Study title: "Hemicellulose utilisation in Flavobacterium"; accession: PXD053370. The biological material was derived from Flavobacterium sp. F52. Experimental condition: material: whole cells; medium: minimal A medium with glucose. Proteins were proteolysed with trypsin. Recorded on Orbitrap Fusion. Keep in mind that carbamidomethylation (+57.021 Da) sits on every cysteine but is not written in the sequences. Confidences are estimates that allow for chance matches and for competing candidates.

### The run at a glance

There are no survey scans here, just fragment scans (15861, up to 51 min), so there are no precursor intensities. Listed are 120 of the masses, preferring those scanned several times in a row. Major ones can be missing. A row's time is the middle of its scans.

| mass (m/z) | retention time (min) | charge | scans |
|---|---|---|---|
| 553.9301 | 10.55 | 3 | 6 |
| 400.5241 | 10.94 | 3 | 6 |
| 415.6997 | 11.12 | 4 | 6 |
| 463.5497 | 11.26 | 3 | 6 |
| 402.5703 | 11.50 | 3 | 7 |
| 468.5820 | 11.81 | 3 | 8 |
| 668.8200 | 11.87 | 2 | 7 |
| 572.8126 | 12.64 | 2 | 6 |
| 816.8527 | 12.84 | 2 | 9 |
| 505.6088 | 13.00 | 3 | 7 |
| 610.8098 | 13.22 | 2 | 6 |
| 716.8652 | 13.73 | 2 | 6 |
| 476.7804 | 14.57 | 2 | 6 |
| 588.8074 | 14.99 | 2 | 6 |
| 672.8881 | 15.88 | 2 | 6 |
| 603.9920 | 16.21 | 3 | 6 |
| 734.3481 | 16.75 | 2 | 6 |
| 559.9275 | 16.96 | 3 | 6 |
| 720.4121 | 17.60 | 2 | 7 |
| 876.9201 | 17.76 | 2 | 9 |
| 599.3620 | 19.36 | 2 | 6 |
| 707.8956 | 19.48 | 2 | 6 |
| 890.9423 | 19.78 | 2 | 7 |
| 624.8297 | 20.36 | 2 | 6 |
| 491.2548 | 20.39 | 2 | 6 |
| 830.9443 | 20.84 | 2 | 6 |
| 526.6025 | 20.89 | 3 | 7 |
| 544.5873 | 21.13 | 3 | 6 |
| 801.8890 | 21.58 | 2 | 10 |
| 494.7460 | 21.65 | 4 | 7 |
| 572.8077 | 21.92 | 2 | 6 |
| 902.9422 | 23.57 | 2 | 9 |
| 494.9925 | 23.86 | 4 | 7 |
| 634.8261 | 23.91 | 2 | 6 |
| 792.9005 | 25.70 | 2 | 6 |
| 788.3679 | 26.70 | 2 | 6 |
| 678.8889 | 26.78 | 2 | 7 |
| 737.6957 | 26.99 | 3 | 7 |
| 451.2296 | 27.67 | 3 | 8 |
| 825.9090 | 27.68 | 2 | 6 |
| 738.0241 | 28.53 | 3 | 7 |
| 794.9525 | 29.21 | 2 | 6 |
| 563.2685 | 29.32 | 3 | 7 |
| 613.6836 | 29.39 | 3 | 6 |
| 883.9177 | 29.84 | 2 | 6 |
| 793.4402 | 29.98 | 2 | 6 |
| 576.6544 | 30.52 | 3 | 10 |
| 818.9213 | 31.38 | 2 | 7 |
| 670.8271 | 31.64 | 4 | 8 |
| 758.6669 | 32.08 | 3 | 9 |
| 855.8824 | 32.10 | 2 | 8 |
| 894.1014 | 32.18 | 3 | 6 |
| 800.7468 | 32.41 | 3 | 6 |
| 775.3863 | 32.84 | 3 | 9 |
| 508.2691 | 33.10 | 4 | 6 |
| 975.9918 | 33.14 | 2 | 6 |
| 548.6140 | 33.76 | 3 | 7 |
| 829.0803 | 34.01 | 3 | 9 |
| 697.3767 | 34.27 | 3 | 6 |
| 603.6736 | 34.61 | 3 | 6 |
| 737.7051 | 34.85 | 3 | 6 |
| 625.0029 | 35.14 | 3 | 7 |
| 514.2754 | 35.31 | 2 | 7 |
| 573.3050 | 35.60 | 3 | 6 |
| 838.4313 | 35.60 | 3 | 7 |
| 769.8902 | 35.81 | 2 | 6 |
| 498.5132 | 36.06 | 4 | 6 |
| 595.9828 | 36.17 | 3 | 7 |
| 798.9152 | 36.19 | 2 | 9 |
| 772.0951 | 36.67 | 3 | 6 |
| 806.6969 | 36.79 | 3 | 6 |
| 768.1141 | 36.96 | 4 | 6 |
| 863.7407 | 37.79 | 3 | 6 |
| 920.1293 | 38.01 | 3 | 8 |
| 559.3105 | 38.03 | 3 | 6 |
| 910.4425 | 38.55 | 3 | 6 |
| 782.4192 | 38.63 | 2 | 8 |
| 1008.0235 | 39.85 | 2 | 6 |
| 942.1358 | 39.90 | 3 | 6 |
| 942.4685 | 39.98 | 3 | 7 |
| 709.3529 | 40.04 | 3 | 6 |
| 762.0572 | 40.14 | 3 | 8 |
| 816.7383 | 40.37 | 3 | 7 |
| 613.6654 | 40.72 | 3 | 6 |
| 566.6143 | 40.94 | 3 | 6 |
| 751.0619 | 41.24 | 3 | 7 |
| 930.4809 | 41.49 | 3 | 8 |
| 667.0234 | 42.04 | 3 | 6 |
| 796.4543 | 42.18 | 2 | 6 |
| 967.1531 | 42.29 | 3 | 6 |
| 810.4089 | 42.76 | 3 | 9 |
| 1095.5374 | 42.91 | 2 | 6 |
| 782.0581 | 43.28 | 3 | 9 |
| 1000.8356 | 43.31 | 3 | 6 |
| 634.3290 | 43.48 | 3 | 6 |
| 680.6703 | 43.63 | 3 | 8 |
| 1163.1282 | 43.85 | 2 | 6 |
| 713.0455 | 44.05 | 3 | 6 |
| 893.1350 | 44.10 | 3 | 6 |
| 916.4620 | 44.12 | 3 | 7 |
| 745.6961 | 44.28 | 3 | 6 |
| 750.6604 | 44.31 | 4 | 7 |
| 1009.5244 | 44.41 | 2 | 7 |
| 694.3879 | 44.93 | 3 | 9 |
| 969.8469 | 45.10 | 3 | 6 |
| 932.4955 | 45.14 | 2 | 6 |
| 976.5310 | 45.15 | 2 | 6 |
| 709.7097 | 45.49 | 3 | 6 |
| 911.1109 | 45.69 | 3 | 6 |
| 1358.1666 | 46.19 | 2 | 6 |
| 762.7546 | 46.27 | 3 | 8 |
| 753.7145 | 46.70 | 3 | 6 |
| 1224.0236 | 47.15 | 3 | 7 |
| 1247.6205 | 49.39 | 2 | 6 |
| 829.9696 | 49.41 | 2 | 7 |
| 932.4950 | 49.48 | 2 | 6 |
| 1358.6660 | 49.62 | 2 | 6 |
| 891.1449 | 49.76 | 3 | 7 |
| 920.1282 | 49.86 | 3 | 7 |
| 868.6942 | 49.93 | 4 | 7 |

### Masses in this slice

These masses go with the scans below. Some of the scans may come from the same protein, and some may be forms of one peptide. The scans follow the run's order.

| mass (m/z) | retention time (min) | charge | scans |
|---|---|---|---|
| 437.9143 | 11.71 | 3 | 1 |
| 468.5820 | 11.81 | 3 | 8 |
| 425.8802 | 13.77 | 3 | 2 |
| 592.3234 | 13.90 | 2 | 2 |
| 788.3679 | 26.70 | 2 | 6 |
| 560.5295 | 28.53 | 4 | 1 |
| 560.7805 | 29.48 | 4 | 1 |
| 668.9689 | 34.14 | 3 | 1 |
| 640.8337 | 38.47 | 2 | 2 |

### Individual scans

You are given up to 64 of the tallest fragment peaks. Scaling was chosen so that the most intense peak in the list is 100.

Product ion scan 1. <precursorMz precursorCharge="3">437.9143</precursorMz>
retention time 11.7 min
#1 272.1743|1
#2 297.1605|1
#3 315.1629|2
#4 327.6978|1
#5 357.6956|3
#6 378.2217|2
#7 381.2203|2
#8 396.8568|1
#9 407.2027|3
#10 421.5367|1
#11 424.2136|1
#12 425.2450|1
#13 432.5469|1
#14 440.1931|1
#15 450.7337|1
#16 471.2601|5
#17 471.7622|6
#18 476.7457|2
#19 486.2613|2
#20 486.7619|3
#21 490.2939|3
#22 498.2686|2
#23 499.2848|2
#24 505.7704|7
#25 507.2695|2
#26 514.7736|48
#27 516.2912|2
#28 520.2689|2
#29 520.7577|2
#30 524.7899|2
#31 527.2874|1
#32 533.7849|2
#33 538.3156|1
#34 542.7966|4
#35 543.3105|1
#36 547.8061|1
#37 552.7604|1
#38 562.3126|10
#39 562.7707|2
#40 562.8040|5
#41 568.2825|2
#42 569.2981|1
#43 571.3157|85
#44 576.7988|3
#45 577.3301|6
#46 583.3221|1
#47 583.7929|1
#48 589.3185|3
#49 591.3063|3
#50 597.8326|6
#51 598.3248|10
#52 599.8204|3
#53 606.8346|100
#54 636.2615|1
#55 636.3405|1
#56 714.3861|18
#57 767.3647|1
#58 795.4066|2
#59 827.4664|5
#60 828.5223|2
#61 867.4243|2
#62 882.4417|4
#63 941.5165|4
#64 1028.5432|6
Plausible peptides:
1. VAISNLHSNTKK - 99%
Matched peaks:
- y4, 490.2939
- y5, 577.3301
- y6, 714.3861
- y6²⁺, 357.6956
- y7, 827.4664
- y8, 941.5165
- y8²⁺, 471.2601
- y9, 1028.5432
- y9²⁺, 514.7736
- y10²⁺, 571.3157
- y11²⁺, 606.8346
- b11²⁺, 583.3221
- y9-H2O²⁺, 505.7704
- y10-H2O²⁺, 562.3126
- y10-NH3²⁺, 562.8040
- y11-H2O²⁺, 597.8326
- y11-NH3²⁺, 598.3248
- int(ISN), 315.1629
- y8²⁺ 13C, 471.7622

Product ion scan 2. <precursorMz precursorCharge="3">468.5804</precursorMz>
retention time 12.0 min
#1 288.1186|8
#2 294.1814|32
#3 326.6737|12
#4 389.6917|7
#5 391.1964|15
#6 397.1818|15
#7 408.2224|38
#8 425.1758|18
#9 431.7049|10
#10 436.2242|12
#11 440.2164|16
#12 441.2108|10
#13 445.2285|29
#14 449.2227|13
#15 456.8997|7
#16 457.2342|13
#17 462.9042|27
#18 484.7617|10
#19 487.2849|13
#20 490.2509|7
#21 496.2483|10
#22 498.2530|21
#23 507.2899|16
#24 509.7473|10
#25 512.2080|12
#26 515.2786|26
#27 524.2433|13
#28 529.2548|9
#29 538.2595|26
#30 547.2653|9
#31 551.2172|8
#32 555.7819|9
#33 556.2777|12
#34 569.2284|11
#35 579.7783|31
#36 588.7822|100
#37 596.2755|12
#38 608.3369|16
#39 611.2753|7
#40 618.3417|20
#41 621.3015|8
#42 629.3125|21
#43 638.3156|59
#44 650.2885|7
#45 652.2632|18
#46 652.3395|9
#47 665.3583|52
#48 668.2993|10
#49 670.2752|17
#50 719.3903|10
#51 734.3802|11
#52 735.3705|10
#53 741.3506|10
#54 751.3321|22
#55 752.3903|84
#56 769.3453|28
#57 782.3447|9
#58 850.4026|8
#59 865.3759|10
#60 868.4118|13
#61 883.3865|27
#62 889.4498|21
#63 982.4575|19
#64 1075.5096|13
Plausible peptides:
1. KVTGEHSGTVNFK - 99%
Matched peaks:
- y2, 294.1814
- y3, 408.2224
- y4, 507.2899
- y5, 608.3369
- y6, 665.3583
- y7, 752.3903
- y8, 889.4498
- y8²⁺, 445.2285
- y9²⁺, 509.7473
- y10, 1075.5096
- y10²⁺, 538.2595
- y11²⁺, 588.7822
- y12²⁺, 638.3156
- b5, 515.2786
- b6, 652.3395
- b6²⁺, 326.6737
- b9²⁺, 449.2227
- b11²⁺, 555.7819
- b12²⁺, 629.3125
- y3-NH3, 391.1964
- y7-H2O, 734.3802
- y7-NH3, 735.3705
- y8-H2O²⁺, 436.2242
- y10-H2O²⁺, 529.2548
- y11-H2O²⁺, 579.7783
- b5-NH3, 498.2530
- b8-H2O²⁺, 389.6917
- b9-H2O²⁺, 440.2164
- b11-NH3²⁺, 547.2653
- a5, 487.2849
- p-NH3³⁺, 462.9042
- int(TGE), 288.1186
- int(TGEH), 425.1758

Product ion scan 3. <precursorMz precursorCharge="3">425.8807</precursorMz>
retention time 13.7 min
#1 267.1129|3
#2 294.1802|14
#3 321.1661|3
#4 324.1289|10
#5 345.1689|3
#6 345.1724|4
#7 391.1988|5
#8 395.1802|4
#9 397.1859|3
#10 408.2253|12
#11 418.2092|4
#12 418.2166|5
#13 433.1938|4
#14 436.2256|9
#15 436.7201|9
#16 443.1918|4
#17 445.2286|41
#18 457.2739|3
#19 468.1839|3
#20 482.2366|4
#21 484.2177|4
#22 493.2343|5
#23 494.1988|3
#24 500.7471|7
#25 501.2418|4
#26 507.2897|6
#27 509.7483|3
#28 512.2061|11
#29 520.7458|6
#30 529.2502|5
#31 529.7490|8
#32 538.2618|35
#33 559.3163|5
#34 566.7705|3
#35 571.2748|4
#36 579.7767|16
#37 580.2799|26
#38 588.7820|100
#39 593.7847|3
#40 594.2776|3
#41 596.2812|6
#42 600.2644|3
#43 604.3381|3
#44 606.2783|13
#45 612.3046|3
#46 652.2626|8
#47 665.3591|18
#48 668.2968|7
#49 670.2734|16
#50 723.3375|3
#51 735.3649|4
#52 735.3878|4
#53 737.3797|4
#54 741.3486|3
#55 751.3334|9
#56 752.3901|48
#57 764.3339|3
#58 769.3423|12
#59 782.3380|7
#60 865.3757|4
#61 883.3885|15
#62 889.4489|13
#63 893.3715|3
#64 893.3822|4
Against scan 2, this peptide measures about 128.10 Da lighter. Recurring here: scan 2's y4, y6, y7, y8, y8²⁺, y9²⁺, y10²⁺ and y11²⁺.
Plausible peptides:
1. VTGEHSGTVNFK - 99%
Matched peaks:
- y2, 294.1802
- y3, 408.2253
- y4, 507.2897
- y6, 665.3591
- y7, 752.3901
- y8, 889.4489
- y8²⁺, 445.2286
- y9²⁺, 509.7483
- y10²⁺, 538.2618
- y11²⁺, 588.7820
- b7, 668.2968
- b8, 769.3423
- y3-NH3, 391.1988
- y7-NH3, 735.3649
- y8-H2O²⁺, 436.2256
- y9-H2O²⁺, 500.7471
- y10-H2O²⁺, 529.2502
- y10-NH3²⁺, 529.7490
- y11-H2O²⁺, 579.7767
- b8-H2O, 751.3334
- a8, 741.3486
- int(GEH), 324.1289
- int(SGTV), 345.1724

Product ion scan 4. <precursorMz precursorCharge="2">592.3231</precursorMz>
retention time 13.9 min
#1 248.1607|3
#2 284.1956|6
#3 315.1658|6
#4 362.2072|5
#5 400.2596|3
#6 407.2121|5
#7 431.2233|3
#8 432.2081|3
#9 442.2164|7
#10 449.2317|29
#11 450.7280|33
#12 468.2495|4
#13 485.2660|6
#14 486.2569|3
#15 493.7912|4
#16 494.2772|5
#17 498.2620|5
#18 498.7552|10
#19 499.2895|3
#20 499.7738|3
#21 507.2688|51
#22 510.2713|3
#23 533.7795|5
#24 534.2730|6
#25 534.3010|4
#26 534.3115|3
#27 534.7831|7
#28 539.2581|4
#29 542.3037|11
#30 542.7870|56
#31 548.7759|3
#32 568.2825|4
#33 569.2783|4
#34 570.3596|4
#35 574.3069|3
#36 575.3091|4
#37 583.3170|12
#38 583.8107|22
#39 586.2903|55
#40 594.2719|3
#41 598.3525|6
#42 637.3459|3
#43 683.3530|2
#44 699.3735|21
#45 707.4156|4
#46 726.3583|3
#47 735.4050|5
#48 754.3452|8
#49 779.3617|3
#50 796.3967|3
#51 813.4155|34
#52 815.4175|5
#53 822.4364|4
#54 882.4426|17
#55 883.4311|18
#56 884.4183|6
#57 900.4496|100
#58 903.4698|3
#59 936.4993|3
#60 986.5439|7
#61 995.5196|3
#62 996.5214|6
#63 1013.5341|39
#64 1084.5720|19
Relative to scan 1, this peptide measures about 128.09 Da lighter. Shifted by that mass, divided by the ion's charge: that scan's y5 to 449.2317 (y4 here), y6 to 586.2903 (y5 here), y7 to 699.3735 (y6 here), y8 to 813.4155 (y7 here), y8²⁺ to 407.2121 (y7²⁺ here).
Plausible peptides:
1. VAISNLHSNTK - 99%
Matched peaks:
- y2, 248.1607
- y4, 449.2317
- y5, 586.2903
- y6, 699.3735
- y7, 813.4155
- y7²⁺, 407.2121
- y8, 900.4496
- y8²⁺, 450.7280
- y9, 1013.5341
- y9²⁺, 507.2688
- y10, 1084.5720
- y10²⁺, 542.7870
- b3, 284.1956
- b5, 485.2660
- b6, 598.3525
- b7, 735.4050
- b8, 822.4364
- y4-H2O, 431.2233
- y4-NH3, 432.2081
- y5-H2O, 568.2825
- y7-NH3, 796.3967
- y8-H2O, 882.4426
- y8-NH3, 883.4311
- y8-NH3²⁺, 442.2164
- y9-H2O, 995.5196
- y9-H2O²⁺, 498.2620
- y9-NH3²⁺, 498.7552
- y10-H2O²⁺, 533.7795
- y10-NH3²⁺, 534.2730
- a6, 570.3596
- a7, 707.4156
- p-H2O²⁺, 583.3170
- p-NH3²⁺, 583.8107
- int(ISN), 315.1658

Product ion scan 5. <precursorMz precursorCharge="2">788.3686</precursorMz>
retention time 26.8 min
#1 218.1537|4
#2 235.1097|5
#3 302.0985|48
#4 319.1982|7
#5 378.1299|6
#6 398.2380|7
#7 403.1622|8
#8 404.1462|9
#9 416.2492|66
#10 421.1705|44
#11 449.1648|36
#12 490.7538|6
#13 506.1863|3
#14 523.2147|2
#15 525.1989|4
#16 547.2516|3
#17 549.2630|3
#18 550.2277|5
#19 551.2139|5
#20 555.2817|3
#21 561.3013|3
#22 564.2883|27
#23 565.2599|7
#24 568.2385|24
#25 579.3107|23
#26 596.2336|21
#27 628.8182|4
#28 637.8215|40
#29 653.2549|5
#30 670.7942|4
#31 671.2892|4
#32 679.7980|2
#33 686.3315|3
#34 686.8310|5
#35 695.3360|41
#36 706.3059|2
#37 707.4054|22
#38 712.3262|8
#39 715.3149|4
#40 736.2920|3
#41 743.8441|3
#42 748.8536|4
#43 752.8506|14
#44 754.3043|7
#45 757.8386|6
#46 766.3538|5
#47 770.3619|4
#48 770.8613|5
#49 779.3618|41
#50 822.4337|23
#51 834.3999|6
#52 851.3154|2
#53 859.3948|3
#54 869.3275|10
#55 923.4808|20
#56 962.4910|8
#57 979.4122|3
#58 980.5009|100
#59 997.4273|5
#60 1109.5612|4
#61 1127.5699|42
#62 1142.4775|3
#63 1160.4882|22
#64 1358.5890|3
Plausible peptides:
1. ADDFFGTDKFPTSK - 98%
Matched peaks:
- y5, 579.3107
- y6, 707.4054
- y7, 822.4337
- y8, 923.4808
- y9, 980.5009
- y9²⁺, 490.7538
- y10, 1127.5699
- y10²⁺, 564.2883
- y11²⁺, 637.8215
- y12²⁺, 695.3360
- y13²⁺, 752.8506
- b3, 302.0985
- b4, 449.1648
- b5, 596.2336
- b6, 653.2549
- b7, 754.3043
- b8, 869.3275
- b9, 997.4273
- b13²⁺, 715.3149
- y5-H2O, 561.3013
- y9-H2O, 962.4910
- y10-H2O, 1109.5612
- y10-H2O²⁺, 555.2817
- y11-H2O²⁺, 628.8182
- y12-H2O²⁺, 686.3315
- y13-H2O²⁺, 743.8441
- b7-H2O, 736.2920
- b8-H2O, 851.3154
- b9-H2O, 979.4122
- b13-H2O²⁺, 706.3059
- a4, 421.1705
- a5, 568.2385
- p-H2O²⁺, 779.3618
- int(DDF), 378.1299
- int(DDFF), 525.1989

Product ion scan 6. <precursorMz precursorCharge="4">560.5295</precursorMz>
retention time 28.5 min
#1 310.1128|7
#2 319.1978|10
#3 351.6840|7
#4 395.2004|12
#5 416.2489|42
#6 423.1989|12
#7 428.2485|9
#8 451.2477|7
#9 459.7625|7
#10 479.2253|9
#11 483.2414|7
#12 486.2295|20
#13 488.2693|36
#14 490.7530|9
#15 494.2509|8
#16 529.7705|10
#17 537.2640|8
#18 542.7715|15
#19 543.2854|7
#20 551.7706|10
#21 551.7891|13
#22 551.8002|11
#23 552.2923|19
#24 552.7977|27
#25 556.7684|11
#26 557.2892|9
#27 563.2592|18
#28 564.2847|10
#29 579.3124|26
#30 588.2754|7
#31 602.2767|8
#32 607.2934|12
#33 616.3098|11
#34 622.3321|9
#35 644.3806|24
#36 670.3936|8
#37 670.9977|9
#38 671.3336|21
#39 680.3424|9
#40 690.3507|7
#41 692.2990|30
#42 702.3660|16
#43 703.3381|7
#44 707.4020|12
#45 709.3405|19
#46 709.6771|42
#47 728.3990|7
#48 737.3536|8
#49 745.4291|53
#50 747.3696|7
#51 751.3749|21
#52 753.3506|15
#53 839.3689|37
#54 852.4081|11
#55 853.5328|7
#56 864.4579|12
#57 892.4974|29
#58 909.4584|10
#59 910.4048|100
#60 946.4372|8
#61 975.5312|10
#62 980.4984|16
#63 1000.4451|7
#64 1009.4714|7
Compared with scan 5, this peptide measures about 663.37 Da heavier. Shared peaks include that scan's y5, y6, y9, y9²⁺ and y10²⁺.
Plausible peptides:
1. LN[+0.9840]GHLKADDFFGTDKFPTSK - 85%
Matched peaks:
- y5, 579.3124
- y6, 707.4020
- y9, 980.4984
- y9²⁺, 490.7530
- y10²⁺, 564.2847
- y15²⁺, 852.4081
- y18³⁺, 670.9977
- b4, 423.1989
- b9²⁺, 483.2414
- b10²⁺, 556.7684
- b13²⁺, 709.3405
- a4, 395.2004
- y18³⁺ 13C, 671.3336

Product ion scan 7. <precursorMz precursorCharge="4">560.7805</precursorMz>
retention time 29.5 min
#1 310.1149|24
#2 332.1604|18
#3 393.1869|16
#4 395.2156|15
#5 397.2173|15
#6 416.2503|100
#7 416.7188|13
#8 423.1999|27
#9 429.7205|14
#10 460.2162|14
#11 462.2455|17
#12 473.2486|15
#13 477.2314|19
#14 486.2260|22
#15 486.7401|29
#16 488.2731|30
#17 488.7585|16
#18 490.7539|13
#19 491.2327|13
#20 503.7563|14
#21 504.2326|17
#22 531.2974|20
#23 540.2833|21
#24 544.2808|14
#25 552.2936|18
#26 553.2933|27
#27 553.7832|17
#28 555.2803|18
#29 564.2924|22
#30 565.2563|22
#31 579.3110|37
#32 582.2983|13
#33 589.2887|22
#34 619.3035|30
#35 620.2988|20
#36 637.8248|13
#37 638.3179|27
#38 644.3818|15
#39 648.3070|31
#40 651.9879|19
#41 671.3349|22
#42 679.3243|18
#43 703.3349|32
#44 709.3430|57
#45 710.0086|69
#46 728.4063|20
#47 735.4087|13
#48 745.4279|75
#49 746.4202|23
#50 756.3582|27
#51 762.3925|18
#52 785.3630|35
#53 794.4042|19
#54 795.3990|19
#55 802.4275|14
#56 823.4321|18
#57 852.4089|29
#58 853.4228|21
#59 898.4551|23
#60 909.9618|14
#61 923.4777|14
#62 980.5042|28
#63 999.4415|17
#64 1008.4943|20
Plausible peptides:
1. LN[+0.9840]GHLKADDFFGTDKFPTSK with an M+1 precursor - 60%
Matched peaks:
- y5, 579.3110
- y8, 923.4777
- y8²⁺, 462.2455
- y9, 980.5042
- y9²⁺, 490.7539
- y10²⁺, 564.2924
- y11²⁺, 637.8248
- y15²⁺, 852.4089
- y17³⁺, 651.9879
- b4, 423.1999
- b7, 735.4087
- b13²⁺, 709.3430
- y10-H2O²⁺, 555.2803
- b8-H2O²⁺, 416.7188
- int(N[+0.9840]GH), 310.1149

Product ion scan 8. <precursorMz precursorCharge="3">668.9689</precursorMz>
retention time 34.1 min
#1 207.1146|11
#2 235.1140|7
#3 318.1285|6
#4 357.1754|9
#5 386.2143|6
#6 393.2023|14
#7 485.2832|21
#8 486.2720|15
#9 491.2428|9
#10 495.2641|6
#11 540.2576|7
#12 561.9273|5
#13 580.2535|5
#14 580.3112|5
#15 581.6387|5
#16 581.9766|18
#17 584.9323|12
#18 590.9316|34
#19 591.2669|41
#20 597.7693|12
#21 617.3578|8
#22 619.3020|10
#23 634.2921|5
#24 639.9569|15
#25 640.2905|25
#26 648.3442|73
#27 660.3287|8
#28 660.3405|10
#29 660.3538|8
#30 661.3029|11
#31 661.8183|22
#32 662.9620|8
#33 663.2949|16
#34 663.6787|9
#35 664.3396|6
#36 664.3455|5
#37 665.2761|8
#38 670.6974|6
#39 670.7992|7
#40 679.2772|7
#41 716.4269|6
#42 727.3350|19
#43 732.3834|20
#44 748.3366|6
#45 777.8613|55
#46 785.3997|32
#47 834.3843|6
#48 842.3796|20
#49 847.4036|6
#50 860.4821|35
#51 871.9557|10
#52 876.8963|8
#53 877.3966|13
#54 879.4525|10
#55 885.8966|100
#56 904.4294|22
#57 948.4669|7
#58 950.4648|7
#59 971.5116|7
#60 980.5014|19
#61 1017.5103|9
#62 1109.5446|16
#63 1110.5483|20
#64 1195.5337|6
Plausible peptides:
1. SFSETMKDMYHYVNPR - 99%
Matched peaks:
- y3, 386.2143
- y4, 485.2832
- y5, 648.3442
- y6, 785.3997
- y6²⁺, 393.2023
- y7, 948.4669
- y8²⁺, 540.2576
- y9²⁺, 597.7693
- y10²⁺, 661.8183
- y11²⁺, 727.3350
- y12²⁺, 777.8613
- y13²⁺, 842.3796
- y13³⁺, 561.9273
- y14²⁺, 885.8966
- y14³⁺, 590.9316
- y15³⁺, 639.9569
- b11²⁺, 679.2772
- y14-H2O²⁺, 876.8963
- y14-NH3²⁺, 877.3966
- a2, 207.1146
- p-H2O³⁺, 662.9620
- p-NH3³⁺, 663.2949
- int(SET), 318.1285
- y14³⁺ 13C, 591.2669
- y15³⁺ 13C, 640.2905
Likely interfering peptide: NIETFLQDTQK, charge 2, m/z 668.84; its peaks: b3 357.1754, y4 491.2428, y5 619.3020, y6 732.3834, y7 879.4525, y8 980.5014, y9 1109.5446

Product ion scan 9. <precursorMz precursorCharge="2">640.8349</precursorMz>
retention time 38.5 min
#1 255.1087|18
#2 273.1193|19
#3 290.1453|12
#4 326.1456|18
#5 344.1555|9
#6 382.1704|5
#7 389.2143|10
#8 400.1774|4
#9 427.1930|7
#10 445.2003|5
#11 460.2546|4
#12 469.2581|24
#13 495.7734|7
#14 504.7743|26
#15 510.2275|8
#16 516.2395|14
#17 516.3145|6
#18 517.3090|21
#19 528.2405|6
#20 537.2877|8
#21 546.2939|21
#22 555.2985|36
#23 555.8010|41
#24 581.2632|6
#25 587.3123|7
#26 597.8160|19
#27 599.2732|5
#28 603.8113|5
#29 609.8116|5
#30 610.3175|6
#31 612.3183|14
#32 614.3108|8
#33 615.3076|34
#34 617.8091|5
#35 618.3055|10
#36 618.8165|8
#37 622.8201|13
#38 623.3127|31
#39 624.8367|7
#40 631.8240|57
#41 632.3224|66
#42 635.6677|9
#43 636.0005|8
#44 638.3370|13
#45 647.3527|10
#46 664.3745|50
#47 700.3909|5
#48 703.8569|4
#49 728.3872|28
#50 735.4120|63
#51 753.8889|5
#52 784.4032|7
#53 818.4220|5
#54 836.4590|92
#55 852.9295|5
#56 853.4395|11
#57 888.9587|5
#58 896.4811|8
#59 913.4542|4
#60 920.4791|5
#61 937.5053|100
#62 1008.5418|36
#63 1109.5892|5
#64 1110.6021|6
Plausible peptides:
1. GNTATTAFKVDR - 90%
Matched peaks:
- y2, 290.1453
- y3, 389.2143
- y4, 517.3090
- y5, 664.3745
- y6, 735.4120
- y7, 836.4590
- y8, 937.5053
- y8²⁺, 469.2581
- y9, 1008.5418
- y9²⁺, 504.7743
- y10, 1109.5892
- y10²⁺, 555.2985
- y11²⁺, 612.3183
- b3, 273.1193
- b4, 344.1555
- b5, 445.2003
- y5-NH3, 647.3527
- y8-NH3, 920.4791
- y8-H2O²⁺, 460.2546
- y9-H2O²⁺, 495.7734
- y10-H2O²⁺, 546.2939
- y11-NH3²⁺, 603.8113
- b3-H2O, 255.1087
- b4-H2O, 326.1456
- b5-H2O, 427.1930
- b6-H2O, 528.2405
- b7-H2O, 599.2732
- p-H2O²⁺, 631.8240
- p-NH3²⁺, 632.3224
- y10²⁺ 13C, 555.8010
- y10 13C, 1110.6021

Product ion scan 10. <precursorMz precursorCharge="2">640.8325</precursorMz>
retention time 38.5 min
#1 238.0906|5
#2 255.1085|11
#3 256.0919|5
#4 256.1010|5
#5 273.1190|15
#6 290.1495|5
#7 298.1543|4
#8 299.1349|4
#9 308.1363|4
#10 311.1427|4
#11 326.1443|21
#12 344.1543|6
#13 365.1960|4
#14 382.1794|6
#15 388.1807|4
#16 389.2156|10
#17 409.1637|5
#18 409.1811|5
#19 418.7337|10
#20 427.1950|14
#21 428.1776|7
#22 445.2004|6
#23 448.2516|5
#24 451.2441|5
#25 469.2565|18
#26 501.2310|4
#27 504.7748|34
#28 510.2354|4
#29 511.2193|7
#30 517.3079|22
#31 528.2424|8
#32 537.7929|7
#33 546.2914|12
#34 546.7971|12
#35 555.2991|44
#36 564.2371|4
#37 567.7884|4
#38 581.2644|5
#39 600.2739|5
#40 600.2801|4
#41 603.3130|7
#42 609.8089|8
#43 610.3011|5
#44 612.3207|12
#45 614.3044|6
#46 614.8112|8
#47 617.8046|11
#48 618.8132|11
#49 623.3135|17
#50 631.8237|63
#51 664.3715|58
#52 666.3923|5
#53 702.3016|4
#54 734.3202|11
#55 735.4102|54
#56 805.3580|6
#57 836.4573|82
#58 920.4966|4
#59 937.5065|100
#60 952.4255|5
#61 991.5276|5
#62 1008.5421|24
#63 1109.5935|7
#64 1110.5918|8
Same precursor as scan 9 and at about the same time. The peaks in common include scan 9's y7, y8, y8²⁺, y9, y9²⁺, y10, y10²⁺ and y11²⁺.
Plausible peptides:
1. GNTATTAFKVDR - 99%
Matched peaks:
- y2, 290.1495
- y3, 389.2156
- y4, 517.3079
- y5, 664.3715
- y6, 735.4102
- y7, 836.4573
- y7²⁺, 418.7337
- y8, 937.5065
- y8²⁺, 469.2565
- y9, 1008.5421
- y9²⁺, 504.7748
- y10, 1109.5935
- y10²⁺, 555.2991
- y11²⁺, 612.3207
- b3, 273.1190
- b4, 344.1543
- b5, 445.2004
- b10, 991.5276
- y10-H2O²⁺, 546.2914
- y11-H2O²⁺, 603.3130
- b3-H2O, 255.1085
- b3-NH3, 256.0919
- b4-H2O, 326.1443
- b5-H2O, 427.1950
- b5-NH3, 428.1776
- b6-H2O, 528.2424
- p-H2O²⁺, 631.8237
- int(NTAT), 388.1807
- int(TAFK), 448.2516
- y10-H2O²⁺ 13C, 546.7971
- y10 13C, 1110.5918

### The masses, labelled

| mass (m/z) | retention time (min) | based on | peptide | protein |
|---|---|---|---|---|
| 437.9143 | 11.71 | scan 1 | VAISNLHSNTKK | nrdA |
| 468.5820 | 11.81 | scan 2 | KVTGEHSGTVNFK | Lipid-binding protein (A0A444W4E3) |
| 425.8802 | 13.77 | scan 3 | VTGEHSGTVNFK | Lipid-binding protein (A0A444W4E3) |
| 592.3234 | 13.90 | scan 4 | VAISNLHSNTK | nrdA |
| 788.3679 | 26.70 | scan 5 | ADDFFGTDKFPTSK | Lipid-binding protein (A0A444W4E3) |
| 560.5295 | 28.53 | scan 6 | LN[+0.9840]GHLKADDFFGTDKFPTSK | Lipid-binding protein (A0A444W4E3) |
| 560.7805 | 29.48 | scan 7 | LN[+0.9840]GHLKADDFFGTDKFPTSK with an M+1 precursor (uncertain) | Lipid-binding protein (A0A444W4E3), if the peptide is right |
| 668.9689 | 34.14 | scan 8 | SFSETMKDMYHYVNPR | nrdA |
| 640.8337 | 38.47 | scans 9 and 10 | GNTATTAFKVDR | Lipid-binding protein (A0A444W4E3) |

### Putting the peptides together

- Scans 1, 4 and 8: 3 peptides of Ribonucleoside-diphosphate reductase (nrdA, A0AAC9D1U4, Flavobacterium anhuiense). These scans cover residues 80-107 of its 797 residues.
- Scans 2, 3, 5, 6, 9 and 10: 5 peptides of Lipid-binding protein (NU08_0196, A0A444W4E3, Flavobacterium anhuiense). These scans cover residues 40-52, 88-107 and 144-155 of its 188 residues. Scan 7 may belong here too.